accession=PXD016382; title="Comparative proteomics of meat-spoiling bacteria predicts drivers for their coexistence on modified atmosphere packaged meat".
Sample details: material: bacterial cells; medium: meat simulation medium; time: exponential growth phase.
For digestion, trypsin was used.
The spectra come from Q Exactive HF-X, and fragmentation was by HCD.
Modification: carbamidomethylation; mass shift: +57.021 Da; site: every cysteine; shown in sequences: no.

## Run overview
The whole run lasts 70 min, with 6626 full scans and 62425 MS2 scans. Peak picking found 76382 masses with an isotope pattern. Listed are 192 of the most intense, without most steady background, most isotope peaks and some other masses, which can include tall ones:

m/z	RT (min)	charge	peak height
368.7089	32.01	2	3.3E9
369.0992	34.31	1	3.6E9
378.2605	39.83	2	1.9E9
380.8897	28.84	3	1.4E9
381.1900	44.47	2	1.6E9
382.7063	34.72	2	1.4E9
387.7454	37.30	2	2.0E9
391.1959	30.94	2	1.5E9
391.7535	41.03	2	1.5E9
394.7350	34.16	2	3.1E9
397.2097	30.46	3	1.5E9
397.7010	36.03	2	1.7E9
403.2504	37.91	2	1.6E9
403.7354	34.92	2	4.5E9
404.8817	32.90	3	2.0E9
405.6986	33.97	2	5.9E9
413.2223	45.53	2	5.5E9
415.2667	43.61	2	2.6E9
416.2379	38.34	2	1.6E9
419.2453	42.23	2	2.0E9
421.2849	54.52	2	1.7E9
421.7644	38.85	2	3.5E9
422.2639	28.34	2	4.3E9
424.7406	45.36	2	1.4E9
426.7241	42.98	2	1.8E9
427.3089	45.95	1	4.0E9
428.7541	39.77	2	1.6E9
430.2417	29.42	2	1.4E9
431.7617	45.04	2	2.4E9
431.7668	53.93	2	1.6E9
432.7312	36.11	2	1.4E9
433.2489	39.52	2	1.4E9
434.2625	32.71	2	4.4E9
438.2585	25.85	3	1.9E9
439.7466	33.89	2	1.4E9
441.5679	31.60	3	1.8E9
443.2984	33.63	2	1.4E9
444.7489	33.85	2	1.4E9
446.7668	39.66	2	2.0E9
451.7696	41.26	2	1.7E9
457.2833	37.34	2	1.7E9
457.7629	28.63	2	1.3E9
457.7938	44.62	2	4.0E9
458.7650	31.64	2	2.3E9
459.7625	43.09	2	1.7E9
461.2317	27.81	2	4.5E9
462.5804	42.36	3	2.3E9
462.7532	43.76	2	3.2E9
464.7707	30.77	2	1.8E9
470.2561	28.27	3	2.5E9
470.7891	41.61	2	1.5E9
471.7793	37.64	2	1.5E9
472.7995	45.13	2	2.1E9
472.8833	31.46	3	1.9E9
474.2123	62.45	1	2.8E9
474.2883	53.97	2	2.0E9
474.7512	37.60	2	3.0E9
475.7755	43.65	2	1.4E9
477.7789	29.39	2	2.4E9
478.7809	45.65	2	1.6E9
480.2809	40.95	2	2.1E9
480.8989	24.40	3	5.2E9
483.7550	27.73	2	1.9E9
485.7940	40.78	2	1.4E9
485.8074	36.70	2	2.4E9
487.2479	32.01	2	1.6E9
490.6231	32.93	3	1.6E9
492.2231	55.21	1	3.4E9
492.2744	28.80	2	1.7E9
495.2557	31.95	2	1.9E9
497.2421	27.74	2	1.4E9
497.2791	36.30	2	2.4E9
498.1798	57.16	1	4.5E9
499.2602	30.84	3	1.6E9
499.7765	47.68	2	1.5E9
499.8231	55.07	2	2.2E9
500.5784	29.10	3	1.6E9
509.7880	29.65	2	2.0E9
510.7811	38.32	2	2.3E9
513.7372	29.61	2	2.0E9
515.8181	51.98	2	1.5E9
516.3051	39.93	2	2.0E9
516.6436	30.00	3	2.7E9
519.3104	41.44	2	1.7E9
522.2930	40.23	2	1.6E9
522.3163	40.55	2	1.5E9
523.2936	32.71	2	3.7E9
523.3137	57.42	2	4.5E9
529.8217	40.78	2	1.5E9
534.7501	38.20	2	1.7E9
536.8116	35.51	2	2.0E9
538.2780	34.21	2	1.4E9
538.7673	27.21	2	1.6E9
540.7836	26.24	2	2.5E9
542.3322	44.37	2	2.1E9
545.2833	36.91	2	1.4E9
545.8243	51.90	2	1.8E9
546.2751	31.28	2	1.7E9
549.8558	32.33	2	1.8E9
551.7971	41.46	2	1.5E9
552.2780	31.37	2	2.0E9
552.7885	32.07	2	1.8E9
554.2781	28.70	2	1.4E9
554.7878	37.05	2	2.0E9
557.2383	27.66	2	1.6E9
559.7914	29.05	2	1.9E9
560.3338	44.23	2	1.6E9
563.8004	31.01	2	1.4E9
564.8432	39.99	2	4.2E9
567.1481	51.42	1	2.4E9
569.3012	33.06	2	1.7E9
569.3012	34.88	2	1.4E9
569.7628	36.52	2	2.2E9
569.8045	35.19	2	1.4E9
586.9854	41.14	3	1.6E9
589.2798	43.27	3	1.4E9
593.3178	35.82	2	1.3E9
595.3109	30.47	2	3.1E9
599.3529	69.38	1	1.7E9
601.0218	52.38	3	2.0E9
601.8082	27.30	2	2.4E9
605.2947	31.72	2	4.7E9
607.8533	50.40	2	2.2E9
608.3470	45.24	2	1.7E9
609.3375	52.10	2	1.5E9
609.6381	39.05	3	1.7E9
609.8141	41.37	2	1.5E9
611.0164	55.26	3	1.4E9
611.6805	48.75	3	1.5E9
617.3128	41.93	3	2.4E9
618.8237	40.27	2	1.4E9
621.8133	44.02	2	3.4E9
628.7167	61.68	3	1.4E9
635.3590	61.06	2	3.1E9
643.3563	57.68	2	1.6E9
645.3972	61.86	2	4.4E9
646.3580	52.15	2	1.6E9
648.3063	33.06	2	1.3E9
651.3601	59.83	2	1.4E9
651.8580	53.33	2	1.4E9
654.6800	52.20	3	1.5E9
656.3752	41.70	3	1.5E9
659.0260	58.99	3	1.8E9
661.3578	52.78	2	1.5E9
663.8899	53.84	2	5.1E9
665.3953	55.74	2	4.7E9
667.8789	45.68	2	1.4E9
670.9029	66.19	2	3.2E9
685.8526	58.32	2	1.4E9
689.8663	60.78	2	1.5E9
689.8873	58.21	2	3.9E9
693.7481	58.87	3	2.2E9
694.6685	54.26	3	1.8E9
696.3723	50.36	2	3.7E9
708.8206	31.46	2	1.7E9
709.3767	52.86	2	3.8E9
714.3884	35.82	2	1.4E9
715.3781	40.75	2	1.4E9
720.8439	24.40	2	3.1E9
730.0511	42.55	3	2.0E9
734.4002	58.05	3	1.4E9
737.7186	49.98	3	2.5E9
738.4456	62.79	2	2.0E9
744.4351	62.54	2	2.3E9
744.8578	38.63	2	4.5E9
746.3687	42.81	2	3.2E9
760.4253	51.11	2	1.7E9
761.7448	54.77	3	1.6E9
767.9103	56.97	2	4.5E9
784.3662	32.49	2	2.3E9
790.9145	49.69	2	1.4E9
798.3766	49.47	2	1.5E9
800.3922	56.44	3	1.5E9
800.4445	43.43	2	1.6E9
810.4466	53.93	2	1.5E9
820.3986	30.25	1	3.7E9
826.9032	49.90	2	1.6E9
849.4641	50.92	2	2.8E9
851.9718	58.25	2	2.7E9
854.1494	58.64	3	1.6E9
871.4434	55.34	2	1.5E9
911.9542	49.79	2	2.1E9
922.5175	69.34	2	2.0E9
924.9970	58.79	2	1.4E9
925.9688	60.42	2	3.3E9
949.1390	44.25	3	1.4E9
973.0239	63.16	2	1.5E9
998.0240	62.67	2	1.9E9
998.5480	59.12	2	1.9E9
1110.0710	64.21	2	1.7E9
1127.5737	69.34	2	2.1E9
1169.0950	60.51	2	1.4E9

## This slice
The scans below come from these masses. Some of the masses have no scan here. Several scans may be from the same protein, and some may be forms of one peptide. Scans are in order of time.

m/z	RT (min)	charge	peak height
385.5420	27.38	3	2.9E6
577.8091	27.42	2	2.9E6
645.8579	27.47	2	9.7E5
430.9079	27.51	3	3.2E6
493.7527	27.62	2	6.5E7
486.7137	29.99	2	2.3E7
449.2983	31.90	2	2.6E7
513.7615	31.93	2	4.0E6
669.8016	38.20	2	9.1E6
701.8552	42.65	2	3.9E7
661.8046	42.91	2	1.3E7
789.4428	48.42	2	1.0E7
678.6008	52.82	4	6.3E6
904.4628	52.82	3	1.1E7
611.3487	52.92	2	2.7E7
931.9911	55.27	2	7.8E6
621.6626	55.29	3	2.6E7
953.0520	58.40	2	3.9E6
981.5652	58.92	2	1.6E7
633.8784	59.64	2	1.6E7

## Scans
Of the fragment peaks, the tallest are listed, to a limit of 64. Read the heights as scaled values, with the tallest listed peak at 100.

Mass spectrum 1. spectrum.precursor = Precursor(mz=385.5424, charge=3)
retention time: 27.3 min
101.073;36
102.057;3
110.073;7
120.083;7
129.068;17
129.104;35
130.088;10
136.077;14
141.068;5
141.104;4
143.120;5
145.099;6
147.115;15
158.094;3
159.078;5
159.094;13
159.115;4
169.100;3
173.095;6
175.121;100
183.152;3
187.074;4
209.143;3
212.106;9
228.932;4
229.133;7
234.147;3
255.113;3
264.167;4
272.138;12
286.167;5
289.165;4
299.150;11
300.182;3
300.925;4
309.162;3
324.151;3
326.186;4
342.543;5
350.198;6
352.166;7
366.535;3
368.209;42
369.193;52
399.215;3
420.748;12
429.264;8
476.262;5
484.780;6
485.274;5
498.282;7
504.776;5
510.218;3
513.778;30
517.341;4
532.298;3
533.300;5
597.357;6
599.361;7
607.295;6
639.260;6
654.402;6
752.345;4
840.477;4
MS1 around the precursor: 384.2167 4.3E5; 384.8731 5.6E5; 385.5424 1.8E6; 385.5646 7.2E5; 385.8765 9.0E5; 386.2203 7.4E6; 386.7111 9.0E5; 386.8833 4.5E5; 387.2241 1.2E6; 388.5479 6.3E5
Peak identities:
| m/z | ion |
|---|---|
| 101.073 | a2 |
| 102.057 | imm(E) |
| 110.073 | imm(H) |
| 129.068 | b2 |
| 129.104 | y1-H2O |
| 130.088 | y1-NH3 |
| 147.115 | y1 |
| 158.094 | a3 |
| 159.094 | imm(W) |
| 366.535 | y9³⁺ |
| 420.748 | y6²⁺ |
| 476.262 | y7-H2O²⁺ |
| 504.776 | y8-H2O²⁺ |
| 510.218 | internal-GEWH |
| 513.778 | y8²⁺ |
| 517.341 | y4 |
| 654.402 | y5 |
| 840.477 | y6 |
Candidate: GAGEWHELKK (firm)
From: Class I SAM-dependent methyltransferase (RAK27_05880, A0AAW9K0X9)

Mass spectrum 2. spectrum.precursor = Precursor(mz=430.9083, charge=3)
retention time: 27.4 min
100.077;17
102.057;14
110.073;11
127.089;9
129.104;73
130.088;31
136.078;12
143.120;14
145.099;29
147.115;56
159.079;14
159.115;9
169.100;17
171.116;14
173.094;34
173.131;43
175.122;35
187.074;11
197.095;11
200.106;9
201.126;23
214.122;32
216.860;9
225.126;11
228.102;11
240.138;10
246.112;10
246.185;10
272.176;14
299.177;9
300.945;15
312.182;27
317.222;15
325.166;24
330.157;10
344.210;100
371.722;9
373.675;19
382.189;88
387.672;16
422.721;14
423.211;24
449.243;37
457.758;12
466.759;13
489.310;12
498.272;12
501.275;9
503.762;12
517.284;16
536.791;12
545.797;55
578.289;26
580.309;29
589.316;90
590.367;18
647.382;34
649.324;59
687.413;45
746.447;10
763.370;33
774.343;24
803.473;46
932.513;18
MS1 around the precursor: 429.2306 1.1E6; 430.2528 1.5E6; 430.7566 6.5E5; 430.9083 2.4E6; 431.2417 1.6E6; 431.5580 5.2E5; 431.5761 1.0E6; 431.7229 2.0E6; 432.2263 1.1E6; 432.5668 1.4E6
Peak identities:
| m/z | ion |
|---|---|
| 102.057 | imm(E) |
| 129.104 | y1-H2O |
| 130.088 | y1-NH3 |
| 147.115 | y1 |
| 159.115 | y3²⁺ |
| 173.131 | a2 |
| 201.126 | b2 |
| 228.102 | internal-SGT-H2O |
| 240.138 | b3-H2O |
| 246.112 | internal-SGT |
| 246.185 | y2 |
| 317.222 | y3 |
| 457.758 | y9-H2O²⁺ |
| 466.759 | y9²⁺ |
| 517.284 | y10²⁺ |
| 536.791 | y11-H2O²⁺ |
| 545.797 | y11²⁺ |
| 580.309 | y12-H2O²⁺ |
| 589.316 | y12²⁺ |
| 647.382 | y6 |
| 746.447 | y7 |
| 803.473 | y8 |
| 932.513 | y9 |
Candidate: LSGTEGVSKDAVK (firm)
From: PTS system trehalose-specific EIIBC component (treP, A0AAW9K8C0)

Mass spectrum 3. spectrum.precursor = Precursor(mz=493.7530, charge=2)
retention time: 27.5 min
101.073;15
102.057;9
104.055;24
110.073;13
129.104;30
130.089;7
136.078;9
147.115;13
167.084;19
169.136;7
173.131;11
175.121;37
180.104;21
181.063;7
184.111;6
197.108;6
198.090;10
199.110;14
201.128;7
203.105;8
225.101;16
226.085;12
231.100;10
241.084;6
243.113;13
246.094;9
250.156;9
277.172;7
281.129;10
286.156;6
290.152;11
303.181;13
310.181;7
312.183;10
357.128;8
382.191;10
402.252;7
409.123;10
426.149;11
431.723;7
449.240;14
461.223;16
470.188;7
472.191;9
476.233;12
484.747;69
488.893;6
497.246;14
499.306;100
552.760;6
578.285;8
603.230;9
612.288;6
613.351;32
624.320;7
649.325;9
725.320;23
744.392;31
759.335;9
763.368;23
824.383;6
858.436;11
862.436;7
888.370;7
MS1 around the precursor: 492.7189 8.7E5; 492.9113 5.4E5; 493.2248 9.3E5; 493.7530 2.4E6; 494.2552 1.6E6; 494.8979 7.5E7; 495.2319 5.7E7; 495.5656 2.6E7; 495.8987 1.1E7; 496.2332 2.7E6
Peak identities:
| m/z | ion |
|---|---|
| 101.073 | a1 |
| 104.055 | imm(M) |
| 175.121 | y1 |
| 225.101 | b2-H2O |
| 226.085 | b2-NH3 |
| 243.113 | b2 |
| 246.094 | internal-NM |
| 250.156 | y4²⁺ |
| 286.156 | y2-NH3 |
| 303.181 | y2 |
| 357.128 | b3-NH3 |
| 402.252 | y3 |
| 470.188 | b4-H2O |
| 484.747 | precursor-H2O²⁺ |
| 499.306 | y4 |
| 613.351 | y5 |
| 744.392 | y6 |
| 858.436 | y7 |
Candidate: QNMNPVQR (firm)
From: PTS system trehalose-specific EIIBC component (treP, A0AAW9K8C0)

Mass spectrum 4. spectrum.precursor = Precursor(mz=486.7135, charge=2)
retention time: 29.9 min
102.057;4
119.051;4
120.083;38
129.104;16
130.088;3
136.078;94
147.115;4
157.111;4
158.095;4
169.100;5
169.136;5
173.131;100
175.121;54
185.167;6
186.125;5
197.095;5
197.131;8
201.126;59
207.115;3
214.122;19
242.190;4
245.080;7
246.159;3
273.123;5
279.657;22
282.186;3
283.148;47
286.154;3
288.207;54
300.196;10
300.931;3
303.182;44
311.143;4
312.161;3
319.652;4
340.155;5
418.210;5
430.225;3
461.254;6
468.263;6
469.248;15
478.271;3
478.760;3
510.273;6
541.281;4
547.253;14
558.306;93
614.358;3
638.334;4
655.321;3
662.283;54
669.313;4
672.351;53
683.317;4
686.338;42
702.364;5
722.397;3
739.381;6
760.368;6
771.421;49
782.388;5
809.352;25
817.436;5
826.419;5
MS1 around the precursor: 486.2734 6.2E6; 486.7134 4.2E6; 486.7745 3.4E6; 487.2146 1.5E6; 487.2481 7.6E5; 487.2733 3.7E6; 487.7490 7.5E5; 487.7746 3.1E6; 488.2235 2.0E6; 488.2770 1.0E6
Peak identities:
| m/z | ion |
|---|---|
| 102.057 | imm(E) |
| 120.083 | imm(F) |
| 136.078 | imm(Y) |
| 157.111 | y1-H2O |
| 158.095 | y1-NH3 |
| 175.121 | y1 |
| 283.148 | a2 |
| 286.154 | y2-NH3 |
| 303.182 | y2 |
| 311.143 | b2 |
| 418.210 | y3 |
| 547.253 | y4 |
| 662.283 | y5 |
| 809.352 | y6 |
Candidate: YFDEDQR (firm)
From: Class I SAM-dependent methyltransferase (RAK27_05880, A0AAW9K0X9)

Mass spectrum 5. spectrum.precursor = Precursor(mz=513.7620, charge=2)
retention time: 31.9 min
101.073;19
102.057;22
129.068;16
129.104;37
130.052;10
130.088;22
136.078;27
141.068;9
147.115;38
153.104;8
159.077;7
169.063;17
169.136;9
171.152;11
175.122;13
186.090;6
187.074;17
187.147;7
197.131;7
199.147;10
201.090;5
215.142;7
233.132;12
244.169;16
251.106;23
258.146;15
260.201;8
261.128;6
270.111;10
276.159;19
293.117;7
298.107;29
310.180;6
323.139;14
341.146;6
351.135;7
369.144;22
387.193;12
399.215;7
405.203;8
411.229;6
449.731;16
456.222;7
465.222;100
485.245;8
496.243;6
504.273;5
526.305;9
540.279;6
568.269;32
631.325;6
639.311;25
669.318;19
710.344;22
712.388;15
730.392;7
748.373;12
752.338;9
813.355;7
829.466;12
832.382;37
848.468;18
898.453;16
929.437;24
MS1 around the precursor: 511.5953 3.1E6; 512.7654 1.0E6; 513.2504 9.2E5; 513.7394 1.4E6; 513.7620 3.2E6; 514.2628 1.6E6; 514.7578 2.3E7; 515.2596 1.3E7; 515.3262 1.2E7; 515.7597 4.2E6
Relative to scan 1, this peptide measures about 128.10 Da lighter. Recurring here: scan 1's b2 and y1. Moved by the same mass, divided by the ion's charge: that scan's y5 to 526.305 (y4 here), y6 to 712.388 (y5 here), y8²⁺ to 449.731 (y7²⁺ here).
Peak identities:
| m/z | ion |
|---|---|
| 101.073 | a2 |
| 102.057 | imm(E) |
| 129.068 | b2 |
| 129.104 | y1-H2O |
| 130.088 | y1-NH3 |
| 147.115 | y1 |
| 186.090 | b3 |
| 260.201 | y2 |
| 449.731 | y7²⁺ |
| 485.245 | y8²⁺ |
| 526.305 | y4 |
| 712.388 | y5 |
| 898.453 | y7 |
Candidate: GAGEWHELK (firm)
From: Class I SAM-dependent methyltransferase (RAK27_05880, A0AAW9K0X9)

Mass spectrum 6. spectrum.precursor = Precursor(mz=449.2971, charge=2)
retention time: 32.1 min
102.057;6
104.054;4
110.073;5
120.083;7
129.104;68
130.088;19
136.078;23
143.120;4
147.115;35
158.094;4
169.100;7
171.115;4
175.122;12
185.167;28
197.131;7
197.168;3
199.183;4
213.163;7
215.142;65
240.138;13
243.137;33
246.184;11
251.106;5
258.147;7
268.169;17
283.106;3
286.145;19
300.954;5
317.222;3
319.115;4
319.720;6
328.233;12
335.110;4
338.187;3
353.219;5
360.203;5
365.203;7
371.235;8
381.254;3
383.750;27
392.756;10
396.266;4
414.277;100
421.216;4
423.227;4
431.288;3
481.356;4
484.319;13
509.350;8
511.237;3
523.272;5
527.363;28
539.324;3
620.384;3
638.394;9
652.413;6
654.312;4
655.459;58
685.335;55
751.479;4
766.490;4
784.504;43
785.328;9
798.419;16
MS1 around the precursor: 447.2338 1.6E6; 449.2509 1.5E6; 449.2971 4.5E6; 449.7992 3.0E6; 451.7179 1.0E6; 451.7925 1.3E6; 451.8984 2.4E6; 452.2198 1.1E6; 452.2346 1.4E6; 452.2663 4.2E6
Peak identities:
| m/z | ion |
|---|---|
| 102.057 | imm(E) |
| 129.104 | y1-H2O |
| 130.088 | y1-NH3 |
| 143.120 | internal-AV-CO |
| 147.115 | y1 |
| 169.100 | internal-PA |
| 171.115 | internal-AV |
| 215.142 | a2 |
| 240.138 | internal-EK-H2O |
| 243.137 | b2 |
| 246.184 | y2 |
| 258.147 | internal-EK |
| 268.169 | internal-PAV |
| 317.222 | y3 |
| 319.720 | y6-NH3²⁺ |
| 328.233 | y6²⁺ |
| 371.235 | b3 |
| 381.254 | internal-IPAV |
| 383.750 | y7-H2O²⁺ |
| 392.756 | y7²⁺ |
| 396.266 | y4-H2O |
| 414.277 | y4 |
| 484.319 | b4 |
| 527.363 | y5 |
| 652.413 | b6 |
| 655.459 | y6 |
| 751.479 | b7 |
| 766.490 | y7-H2O |
| 784.504 | y7 |
Candidate: IEKIPAVK (firm)
From: PTS system trehalose-specific EIIBC component (treP, A0AAW9K8C0)

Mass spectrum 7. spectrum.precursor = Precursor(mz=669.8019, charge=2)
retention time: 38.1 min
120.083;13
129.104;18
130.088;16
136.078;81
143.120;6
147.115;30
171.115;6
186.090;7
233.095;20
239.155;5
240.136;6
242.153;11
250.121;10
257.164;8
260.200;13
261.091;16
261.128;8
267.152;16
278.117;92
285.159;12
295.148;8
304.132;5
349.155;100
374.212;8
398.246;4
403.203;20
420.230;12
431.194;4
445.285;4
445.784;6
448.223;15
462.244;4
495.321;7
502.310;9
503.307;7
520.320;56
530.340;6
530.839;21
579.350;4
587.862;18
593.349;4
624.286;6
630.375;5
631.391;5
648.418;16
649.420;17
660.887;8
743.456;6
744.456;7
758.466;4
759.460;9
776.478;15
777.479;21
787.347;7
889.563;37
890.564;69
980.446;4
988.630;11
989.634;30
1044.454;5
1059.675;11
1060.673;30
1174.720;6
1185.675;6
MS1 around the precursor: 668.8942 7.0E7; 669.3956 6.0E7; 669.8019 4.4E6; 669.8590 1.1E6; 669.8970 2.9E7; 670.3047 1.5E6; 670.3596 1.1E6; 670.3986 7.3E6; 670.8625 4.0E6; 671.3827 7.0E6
Peak identities:
| m/z | ion |
|---|---|
| 120.083 | imm(F) |
| 136.078 | imm(Y) |
| 267.152 | a2 |
| 295.148 | b2 |
| 304.132 | y5-NH3²⁺ |
| 624.286 | y5 |
| 787.347 | y6 |
| 980.446 | y8-CH4SO |
| 1044.454 | y8 |
Candidate: FFEQYSQM(ox)SR (good)
From: Class I SAM-dependent methyltransferase (RAK27_05880, A0AAW9K0X9)

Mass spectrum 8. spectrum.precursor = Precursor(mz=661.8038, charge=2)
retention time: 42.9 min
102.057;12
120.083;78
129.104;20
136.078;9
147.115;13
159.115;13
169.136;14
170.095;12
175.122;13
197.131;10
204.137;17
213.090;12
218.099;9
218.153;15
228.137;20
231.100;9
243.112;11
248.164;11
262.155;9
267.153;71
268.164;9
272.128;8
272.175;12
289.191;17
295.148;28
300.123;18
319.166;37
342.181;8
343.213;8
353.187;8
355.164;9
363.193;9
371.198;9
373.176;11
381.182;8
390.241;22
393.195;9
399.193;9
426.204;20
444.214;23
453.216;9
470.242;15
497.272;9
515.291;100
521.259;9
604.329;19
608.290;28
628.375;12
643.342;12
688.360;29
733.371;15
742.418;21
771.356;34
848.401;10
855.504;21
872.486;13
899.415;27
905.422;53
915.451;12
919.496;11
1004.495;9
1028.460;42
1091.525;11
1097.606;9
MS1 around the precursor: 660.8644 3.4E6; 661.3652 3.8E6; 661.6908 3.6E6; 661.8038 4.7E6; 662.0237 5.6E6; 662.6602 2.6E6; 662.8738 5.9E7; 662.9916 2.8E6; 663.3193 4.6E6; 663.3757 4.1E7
Compared with scan 7, the neutral mass is about 16.00 Da lighter. Shared peaks include that scan's b2. Moved by the same mass: that scan's y5 to 608.290, y6 to 771.356, y8 to 1028.460.
Peak identities:
| m/z | ion |
|---|---|
| 102.057 | imm(E) |
| 120.083 | imm(F) |
| 136.078 | imm(Y) |
| 175.122 | y1 |
| 262.155 | y2 |
| 267.153 | a2 |
| 295.148 | b2 |
| 393.195 | y3 |
| 521.259 | y4 |
| 608.290 | y5 |
| 771.356 | y6 |
| 899.415 | y7 |
| 1028.460 | y8 |
Candidate: FFEQYSQMSR (firm)
From: Class I SAM-dependent methyltransferase (RAK27_05880, A0AAW9K0X9)
Probable second peptide in the scan: KVEAADATEPVAIPEVSEK, charge 3, m/z 661.69; its peaks: y1 147.115, y3 363.193, y6 688.360, y8 872.486, b9 915.451

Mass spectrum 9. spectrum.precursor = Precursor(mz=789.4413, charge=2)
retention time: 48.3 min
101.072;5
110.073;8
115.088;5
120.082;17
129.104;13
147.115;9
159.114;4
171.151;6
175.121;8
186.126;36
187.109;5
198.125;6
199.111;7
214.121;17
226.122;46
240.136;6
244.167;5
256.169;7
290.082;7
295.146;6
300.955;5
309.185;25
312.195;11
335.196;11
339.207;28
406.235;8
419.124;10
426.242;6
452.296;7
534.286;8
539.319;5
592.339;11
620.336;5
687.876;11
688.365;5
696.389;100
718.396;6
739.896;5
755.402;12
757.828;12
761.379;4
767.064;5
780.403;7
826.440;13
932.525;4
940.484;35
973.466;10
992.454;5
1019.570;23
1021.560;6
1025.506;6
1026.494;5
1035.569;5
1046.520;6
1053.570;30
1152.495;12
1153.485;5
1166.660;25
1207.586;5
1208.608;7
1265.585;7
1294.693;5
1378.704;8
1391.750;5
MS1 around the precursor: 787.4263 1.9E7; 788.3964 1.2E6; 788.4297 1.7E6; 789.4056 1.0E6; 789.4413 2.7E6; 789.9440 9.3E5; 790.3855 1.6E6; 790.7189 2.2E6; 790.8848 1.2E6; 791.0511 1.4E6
Peak identities:
| m/z | ion |
|---|---|
| 101.072 | imm(Q) |
| 129.104 | y1-H2O |
| 147.115 | y1 |
| 159.114 | a2 |
| 187.109 | b2 |
| 256.169 | a3 |
| 335.196 | y3 |
| 339.207 | internal-PQL |
| 406.235 | y4 |
| 426.242 | internal-SPQL |
| 592.339 | y6 |
| 687.876 | y13-NH3²⁺ |
| 696.389 | y13²⁺ |
| 739.896 | y14²⁺ |
| 755.402 | y7 |
| 826.440 | y8 |
| 940.484 | y9 |
| 1035.569 | y10-H2O |
| 1053.570 | y10 |
| 1166.660 | y11 |
Candidate: VSPQLLNAYSVASTK (firm)
From: PTS system trehalose-specific EIIBC component (treP, A0AAW9K8C0)

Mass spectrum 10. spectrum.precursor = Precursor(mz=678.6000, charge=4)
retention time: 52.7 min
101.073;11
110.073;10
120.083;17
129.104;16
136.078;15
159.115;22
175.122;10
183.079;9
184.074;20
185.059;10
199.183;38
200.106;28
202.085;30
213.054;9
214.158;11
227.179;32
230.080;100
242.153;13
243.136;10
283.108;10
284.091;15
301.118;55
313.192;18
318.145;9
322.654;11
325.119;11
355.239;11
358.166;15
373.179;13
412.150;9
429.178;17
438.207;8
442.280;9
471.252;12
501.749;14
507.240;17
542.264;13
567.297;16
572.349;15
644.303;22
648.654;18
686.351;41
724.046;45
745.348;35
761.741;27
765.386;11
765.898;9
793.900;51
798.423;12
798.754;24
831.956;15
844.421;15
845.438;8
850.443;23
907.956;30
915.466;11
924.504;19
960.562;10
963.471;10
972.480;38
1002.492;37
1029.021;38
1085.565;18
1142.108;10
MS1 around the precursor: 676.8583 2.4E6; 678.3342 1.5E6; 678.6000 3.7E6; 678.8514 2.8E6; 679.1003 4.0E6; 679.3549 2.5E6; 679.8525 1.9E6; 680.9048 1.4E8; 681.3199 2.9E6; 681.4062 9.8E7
Peak identities:
| m/z | ion |
|---|---|
| 101.073 | imm(Q) |
| 110.073 | imm(H) |
| 175.122 | y1 |
| 199.183 | internal-LL-CO |
| 200.106 | internal-AQ |
| 202.085 | a2 |
| 213.054 | b2-NH3 |
| 214.158 | internal-QL-CO |
| 227.179 | internal-LL |
| 230.080 | b2 |
| 242.153 | internal-QL |
| 243.136 | internal-LE |
| 283.108 | b3-H2O |
| 284.091 | b3-NH3 |
| 301.118 | b3 |
| 313.192 | internal-AQL |
| 322.654 | y5²⁺ |
| 355.239 | internal-QLL |
| 358.166 | internal-LED |
| 373.179 | y6²⁺ |
| 412.150 | b4-NH3 |
| 429.178 | b4 |
| 471.252 | internal-LLED |
| 501.749 | y9²⁺ |
| 507.240 | y4 |
| 542.264 | b5 |
| 567.297 | y16³⁺ |
| 644.303 | y5 |
| 648.654 | y18³⁺ |
| 686.351 | y19³⁺ |
| 724.046 | y20³⁺ |
| 745.348 | y6 |
| 761.741 | y21³⁺ |
| 765.386 | y14²⁺ |
| 793.900 | y15²⁺ |
| 844.421 | y7 |
| 850.443 | y16²⁺ |
| 907.956 | y17²⁺ |
| 915.466 | y8 |
| 963.471 | y18-H2O²⁺ |
| 972.480 | y18²⁺ |
| 1002.492 | y9 |
| 1029.021 | y19²⁺ |
| 1085.565 | y20²⁺ |
| 1142.108 | y21²⁺ |
Candidate: NDAQLLLEDIGGKDNISAVTHCATR (firm)
From: PTS system trehalose-specific EIIBC component (treP, A0AAW9K8C0)

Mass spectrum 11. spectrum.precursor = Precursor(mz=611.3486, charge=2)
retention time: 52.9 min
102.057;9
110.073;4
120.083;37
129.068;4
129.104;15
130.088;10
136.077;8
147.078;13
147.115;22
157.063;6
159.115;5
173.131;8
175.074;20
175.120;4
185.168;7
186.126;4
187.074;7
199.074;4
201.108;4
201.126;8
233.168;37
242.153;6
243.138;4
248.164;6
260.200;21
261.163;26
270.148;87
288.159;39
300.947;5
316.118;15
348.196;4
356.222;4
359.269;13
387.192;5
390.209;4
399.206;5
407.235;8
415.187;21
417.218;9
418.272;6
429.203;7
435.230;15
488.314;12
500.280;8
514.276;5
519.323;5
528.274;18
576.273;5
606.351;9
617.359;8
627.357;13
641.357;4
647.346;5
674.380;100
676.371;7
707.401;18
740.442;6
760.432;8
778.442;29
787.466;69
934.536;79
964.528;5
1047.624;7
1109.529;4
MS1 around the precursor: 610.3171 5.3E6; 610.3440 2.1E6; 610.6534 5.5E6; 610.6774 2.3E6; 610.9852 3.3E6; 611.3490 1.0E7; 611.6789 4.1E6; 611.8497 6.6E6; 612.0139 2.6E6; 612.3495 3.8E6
Peak identities:
| m/z | ion |
|---|---|
| 102.057 | imm(E) |
| 120.083 | imm(F) |
| 129.104 | y1-H2O |
| 130.088 | y1-NH3 |
| 147.078 | a2 |
| 147.115 | y1 |
| 157.063 | b2-H2O |
| 173.131 | internal-SI-CO |
| 175.074 | b2 |
| 187.074 | internal-GE |
| 201.126 | internal-SI |
| 233.168 | internal-IF-CO |
| 260.200 | y2 |
| 261.163 | internal-IF |
| 270.148 | b3-H2O |
| 288.159 | b3 |
| 316.118 | internal-GEE |
| 348.196 | internal-SIF |
| 359.269 | y3 |
| 407.235 | a4 |
| 415.187 | internal-GEEV |
| 417.218 | b4-H2O |
| 429.203 | internal-LGEE |
| 435.230 | b4 |
| 488.314 | y4 |
| 617.359 | y5 |
| 674.380 | y6 |
| 787.466 | y7 |
| 934.536 | y8 |
| 1047.624 | y9 |
Candidate: SSIFLGEEVIK (firm)
From: Class I SAM-dependent methyltransferase (RAK27_05880, A0AAW9K0X9)
Probable second peptide in the scan: ANKAELIESVATSTGLTK, charge 3, m/z 611.68; its peaks: y2 248.164, y4 418.272, y5 519.323, y6 606.351, b6 627.357, y7 707.401, b7 740.442, y8 778.442

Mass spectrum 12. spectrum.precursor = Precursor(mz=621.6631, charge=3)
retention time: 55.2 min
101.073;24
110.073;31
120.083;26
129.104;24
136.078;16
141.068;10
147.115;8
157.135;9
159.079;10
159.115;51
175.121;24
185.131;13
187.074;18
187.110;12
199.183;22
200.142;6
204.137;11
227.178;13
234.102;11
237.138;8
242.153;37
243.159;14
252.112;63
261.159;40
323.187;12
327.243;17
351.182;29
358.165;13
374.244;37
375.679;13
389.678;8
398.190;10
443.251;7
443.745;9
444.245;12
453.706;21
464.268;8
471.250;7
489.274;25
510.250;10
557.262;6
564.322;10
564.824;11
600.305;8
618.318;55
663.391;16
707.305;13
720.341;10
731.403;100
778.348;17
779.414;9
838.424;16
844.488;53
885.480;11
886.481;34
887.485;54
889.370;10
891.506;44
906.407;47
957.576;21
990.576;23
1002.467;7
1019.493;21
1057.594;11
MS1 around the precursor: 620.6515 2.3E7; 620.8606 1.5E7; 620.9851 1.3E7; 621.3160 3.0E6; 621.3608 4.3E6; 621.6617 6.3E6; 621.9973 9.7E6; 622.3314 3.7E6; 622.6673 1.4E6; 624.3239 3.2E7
Peak identities:
| m/z | ion |
|---|---|
| 101.073 | imm(Q) |
| 129.104 | y1-H2O |
| 136.078 | imm(Y) |
| 147.115 | y1 |
| 159.079 | a2 |
| 187.074 | b2 |
| 187.110 | y2-NH3 |
| 199.183 | internal-LL-CO |
| 204.137 | y2 |
| 227.178 | internal-LL |
| 242.153 | internal-QL |
| 261.159 | y3 |
| 358.165 | internal-LED |
| 374.244 | y4 |
| 389.678 | b7²⁺ |
| 453.706 | b8²⁺ |
| 471.250 | internal-LLED |
| 489.274 | y5 |
| 510.250 | b9²⁺ |
| 600.305 | y6-H2O |
| 618.318 | y6 |
| 707.305 | b6 |
| 731.403 | y7 |
| 778.348 | b7 |
| 844.488 | y8 |
| 906.407 | b8 |
| 957.576 | y9 |
| 1002.467 | b9-NH3 |
| 1019.493 | b9 |
Candidate: ADYKNDAQLLLEDIGGK (firm)
From: PTS system trehalose-specific EIIBC component (treP, A0AAW9K8C0)

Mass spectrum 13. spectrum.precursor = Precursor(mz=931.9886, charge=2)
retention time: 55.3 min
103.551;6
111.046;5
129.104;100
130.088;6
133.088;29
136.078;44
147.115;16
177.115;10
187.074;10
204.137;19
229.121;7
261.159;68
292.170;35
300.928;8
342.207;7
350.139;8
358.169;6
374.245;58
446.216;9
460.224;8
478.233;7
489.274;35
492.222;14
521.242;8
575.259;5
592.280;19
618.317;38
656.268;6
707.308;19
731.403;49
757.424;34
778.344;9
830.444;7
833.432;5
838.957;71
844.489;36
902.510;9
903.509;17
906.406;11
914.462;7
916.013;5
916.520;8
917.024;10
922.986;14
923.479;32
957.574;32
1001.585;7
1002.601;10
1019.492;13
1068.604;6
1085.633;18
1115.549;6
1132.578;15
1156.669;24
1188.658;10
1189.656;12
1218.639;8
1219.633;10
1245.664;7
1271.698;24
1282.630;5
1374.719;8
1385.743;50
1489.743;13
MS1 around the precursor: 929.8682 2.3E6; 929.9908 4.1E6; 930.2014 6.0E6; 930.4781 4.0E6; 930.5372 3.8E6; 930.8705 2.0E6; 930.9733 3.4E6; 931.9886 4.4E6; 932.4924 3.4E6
Same neutral mass as scan 12, in a different charge state and at about the same time. The peaks in common include that scan's y2, y3, y4, y5, y6, y7, y8 and y9.
Peak identities:
| m/z | ion |
|---|---|
| 129.104 | y1-H2O |
| 130.088 | y1-NH3 |
| 136.078 | imm(Y) |
| 147.115 | y1 |
| 187.074 | b2 |
| 204.137 | y2 |
| 229.121 | internal-DI |
| 261.159 | y3 |
| 292.170 | internal-YK |
| 350.139 | b3 |
| 358.169 | internal-LED |
| 374.245 | y4 |
| 460.224 | b4-H2O |
| 478.233 | b4 |
| 489.274 | y5 |
| 521.242 | internal-DYKN |
| 575.259 | b5-NH3 |
| 592.280 | b5 |
| 618.317 | y6 |
| 707.308 | b6 |
| 731.403 | y7 |
| 757.424 | y14²⁺ |
| 778.344 | b7 |
| 830.444 | y15-NH3²⁺ |
| 838.957 | y15²⁺ |
| 844.489 | y8 |
| 906.406 | b8 |
| 922.986 | precursor-H2O²⁺ |
| 923.479 | precursor-NH3²⁺ |
| 957.574 | y9 |
| 1019.492 | b9 |
| 1068.604 | y10-NH3 |
| 1085.633 | y10 |
| 1115.549 | b10-NH3 |
| 1132.578 | b10 |
| 1156.669 | y11 |
| 1245.664 | b11 |
| 1271.698 | y12 |
| 1374.719 | b12 |
| 1385.743 | y13 |
| 1489.743 | b13 |
Candidate: ADYKNDAQLLLEDIGGK (firm)
From: PTS system trehalose-specific EIIBC component (treP, A0AAW9K8C0)

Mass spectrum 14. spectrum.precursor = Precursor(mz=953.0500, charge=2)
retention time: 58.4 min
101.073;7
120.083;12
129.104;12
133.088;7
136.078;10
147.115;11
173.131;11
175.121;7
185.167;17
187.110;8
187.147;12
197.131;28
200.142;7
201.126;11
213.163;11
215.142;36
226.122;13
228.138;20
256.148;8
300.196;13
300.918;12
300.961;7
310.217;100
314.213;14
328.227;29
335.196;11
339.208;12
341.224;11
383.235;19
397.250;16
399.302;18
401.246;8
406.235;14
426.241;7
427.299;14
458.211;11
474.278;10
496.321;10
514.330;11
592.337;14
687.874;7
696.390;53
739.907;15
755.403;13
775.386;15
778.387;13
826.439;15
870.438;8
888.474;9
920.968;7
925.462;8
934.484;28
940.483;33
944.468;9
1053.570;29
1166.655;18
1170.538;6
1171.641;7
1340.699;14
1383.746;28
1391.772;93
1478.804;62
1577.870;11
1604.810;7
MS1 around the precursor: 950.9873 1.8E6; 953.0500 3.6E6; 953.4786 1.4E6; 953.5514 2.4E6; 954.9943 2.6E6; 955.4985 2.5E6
Compared with scan 9, the neutral mass is about 327.22 Da heavier. Recurring here: scan 9's y6, y7, y8, y9, y10, y11, y13²⁺ and y14²⁺. Shifted by that mass: scan 9's b2 to 514.330 (b5 here).
Peak identities:
| m/z | ion |
|---|---|
| 101.073 | imm(Q) |
| 129.104 | y1-H2O |
| 136.078 | imm(Y) |
| 147.115 | y1 |
| 185.167 | internal-LV-CO |
| 187.110 | internal-VS |
| 187.147 | a2 |
| 197.131 | b2-H2O |
| 200.142 | internal-LN-CO |
| 213.163 | internal-LV |
| 215.142 | b2 |
| 226.122 | internal-PQ |
| 228.138 | internal-LN |
| 300.196 | internal-LVS |
| 310.217 | b3-H2O |
| 314.213 | internal-TLV |
| 328.227 | b3 |
| 335.196 | y3 |
| 339.208 | internal-PQL |
| 341.224 | internal-LLN |
| 397.250 | internal-LVSP |
| 399.302 | a4 |
| 401.246 | internal-TLVS |
| 406.235 | y4 |
| 426.241 | internal-SPQL |
| 427.299 | b4 |
| 496.321 | b5-H2O |
| 514.330 | b5 |
| 592.337 | y6 |
| 687.874 | y13-NH3²⁺ |
| 696.390 | y13²⁺ |
| 739.907 | y14²⁺ |
| 755.403 | y7 |
| 826.439 | y8 |
| 940.483 | y9 |
| 1053.570 | y10 |
| 1166.655 | y11 |
| 1391.772 | y13 |
| 1478.804 | y14 |
| 1577.870 | y15 |
Candidate: ITLVSPQLLNAYSVASTK (firm)
From: PTS system trehalose-specific EIIBC component (treP, A0AAW9K8C0)

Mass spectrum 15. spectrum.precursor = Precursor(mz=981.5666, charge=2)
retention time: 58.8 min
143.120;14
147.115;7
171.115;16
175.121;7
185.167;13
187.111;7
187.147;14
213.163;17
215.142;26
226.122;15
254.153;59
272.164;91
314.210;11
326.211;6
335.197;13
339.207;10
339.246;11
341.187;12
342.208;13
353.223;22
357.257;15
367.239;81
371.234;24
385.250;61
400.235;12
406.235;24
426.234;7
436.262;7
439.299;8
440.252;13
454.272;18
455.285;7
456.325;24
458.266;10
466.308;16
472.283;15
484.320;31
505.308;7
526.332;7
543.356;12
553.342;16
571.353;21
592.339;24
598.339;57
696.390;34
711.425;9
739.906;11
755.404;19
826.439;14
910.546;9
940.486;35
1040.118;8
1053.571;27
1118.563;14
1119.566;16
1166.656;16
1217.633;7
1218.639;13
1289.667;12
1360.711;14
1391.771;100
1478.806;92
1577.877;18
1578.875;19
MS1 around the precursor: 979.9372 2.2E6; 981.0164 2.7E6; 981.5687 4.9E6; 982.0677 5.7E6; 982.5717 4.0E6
Against scan 14, the neutral mass is about 57.03 Da heavier. Shared peaks include that scan's y9, y10, y11, y13, y13²⁺, y14, y14²⁺ and y15. Moved by the same mass: scan 14's b4 to 484.320 (b5 here), b5 to 571.353 (b6 here).
Peak identities:
| m/z | ion |
|---|---|
| 143.120 | a2 |
| 147.115 | y1 |
| 171.115 | b2 |
| 185.167 | internal-LV-CO |
| 187.111 | internal-VS |
| 187.147 | internal-IT-CO |
| 213.163 | internal-LV |
| 215.142 | internal-IT |
| 226.122 | internal-PQ |
| 254.153 | b3-H2O |
| 272.164 | b3 |
| 314.210 | internal-TLV |
| 335.197 | y3 |
| 339.207 | internal-PQL |
| 357.257 | a4 |
| 367.239 | b4-H2O |
| 385.250 | b4 |
| 406.235 | y4 |
| 456.325 | a5 |
| 466.308 | b5-H2O |
| 484.320 | b5 |
| 505.308 | y5 |
| 543.356 | a6 |
| 553.342 | b6-H2O |
| 571.353 | b6 |
| 592.339 | y6 |
| 696.390 | y13²⁺ |
| 739.906 | y14²⁺ |
| 755.404 | y7 |
| 826.439 | y8 |
| 940.486 | y9 |
| 1053.571 | y10 |
| 1166.656 | y11 |
| 1391.771 | y13 |
| 1478.806 | y14 |
| 1577.877 | y15 |
| 1578.875 | y15 iso1 |
Candidate: GITLVSPQLLNAYSVASTK (firm)
From: PTS system trehalose-specific EIIBC component (treP, A0AAW9K8C0)

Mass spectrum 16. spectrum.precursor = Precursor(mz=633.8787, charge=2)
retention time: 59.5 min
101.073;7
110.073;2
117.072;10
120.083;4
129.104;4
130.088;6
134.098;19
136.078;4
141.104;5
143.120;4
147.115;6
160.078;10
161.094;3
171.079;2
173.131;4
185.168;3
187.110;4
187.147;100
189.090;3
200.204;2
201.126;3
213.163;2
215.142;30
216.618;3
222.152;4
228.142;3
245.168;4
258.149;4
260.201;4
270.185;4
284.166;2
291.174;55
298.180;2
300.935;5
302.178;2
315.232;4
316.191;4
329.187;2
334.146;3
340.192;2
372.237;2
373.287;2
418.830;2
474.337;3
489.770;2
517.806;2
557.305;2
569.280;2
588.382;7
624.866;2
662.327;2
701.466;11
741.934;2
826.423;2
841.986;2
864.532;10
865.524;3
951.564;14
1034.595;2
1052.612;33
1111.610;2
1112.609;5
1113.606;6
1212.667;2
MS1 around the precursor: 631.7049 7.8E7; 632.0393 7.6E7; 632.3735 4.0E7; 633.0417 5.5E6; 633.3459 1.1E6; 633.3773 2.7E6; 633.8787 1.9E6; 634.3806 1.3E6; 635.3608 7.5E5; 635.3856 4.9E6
Peak identities:
| m/z | ion |
|---|---|
| 129.104 | y1-H2O |
| 130.088 | y1-NH3 |
| 136.078 | imm(Y) |
| 147.115 | y1 |
| 161.094 | internal-TS-CO |
| 171.079 | internal-TS-H2O |
| 187.147 | a2 |
| 189.090 | internal-TS |
| 215.142 | b2 |
| 260.201 | y2 |
| 284.166 | internal-LTS-H2O |
| 298.180 | b3-H2O |
| 302.178 | internal-LTS |
| 316.191 | b3 |
| 329.187 | internal-LNT |
| 373.287 | y3 |
| 474.337 | y4 |
| 517.806 | y9-H2O²⁺ |
| 588.382 | y5 |
| 701.466 | y6 |
| 864.532 | y7 |
| 951.564 | y8 |
| 1034.595 | y9-H2O |
| 1052.612 | y9 |
Candidate: TLTSYLNTLLK (firm)
From: Class I SAM-dependent methyltransferase (RAK27_05880, A0AAW9K0X9)

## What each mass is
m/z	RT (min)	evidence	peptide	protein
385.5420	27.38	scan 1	GAGEWHELKK	Class I SAM-dependent methyltransferase (A0AAW9K0X9)
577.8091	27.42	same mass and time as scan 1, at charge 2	GAGEWHELKK	Class I SAM-dependent methyltransferase (A0AAW9K0X9)
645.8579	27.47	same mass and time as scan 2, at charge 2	LSGTEGVSKDAVK	treP
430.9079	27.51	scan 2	LSGTEGVSKDAVK	treP
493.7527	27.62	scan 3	QNMNPVQR	treP
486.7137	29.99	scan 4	YFDEDQR	Class I SAM-dependent methyltransferase (A0AAW9K0X9)
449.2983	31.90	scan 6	IEKIPAVK	treP
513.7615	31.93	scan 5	GAGEWHELK	Class I SAM-dependent methyltransferase (A0AAW9K0X9)
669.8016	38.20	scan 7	FFEQYSQM(ox)SR	Class I SAM-dependent methyltransferase (A0AAW9K0X9)
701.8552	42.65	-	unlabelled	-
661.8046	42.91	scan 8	FFEQYSQMSR	Class I SAM-dependent methyltransferase (A0AAW9K0X9)
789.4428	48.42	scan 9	VSPQLLNAYSVASTK	treP
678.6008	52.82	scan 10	NDAQLLLEDIGGKDNISAVTHCATR	treP
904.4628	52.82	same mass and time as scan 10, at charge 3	NDAQLLLEDIGGKDNISAVTHCATR	treP
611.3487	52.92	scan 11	SSIFLGEEVIK	Class I SAM-dependent methyltransferase (A0AAW9K0X9)
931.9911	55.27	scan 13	ADYKNDAQLLLEDIGGK	treP
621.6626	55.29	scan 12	ADYKNDAQLLLEDIGGK	treP
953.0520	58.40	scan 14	ITLVSPQLLNAYSVASTK	treP
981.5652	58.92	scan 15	GITLVSPQLLNAYSVASTK	treP
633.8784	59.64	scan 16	TLTSYLNTLLK	Class I SAM-dependent methyltransferase (A0AAW9K0X9)

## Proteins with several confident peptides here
- Scans 1, 4, 5, 7, 8, 11 and 16: 6 peptides of Class I SAM-dependent methyltransferase (RAK27_05880, A0AAW9K0X9). These scans cover residues 11-20, 27-36, 172-189 and 193-203 of its 246 residues.
- Scans 2, 3, 6, 9, 10, 12, 13, 14 and 15: 8 peptides of PTS system trehalose-specific EIIBC component (treP, A0AAW9K8C0). These scans cover residues 2-30, 46-53, 80-92, 97-104 and 194-212 of its 480 residues.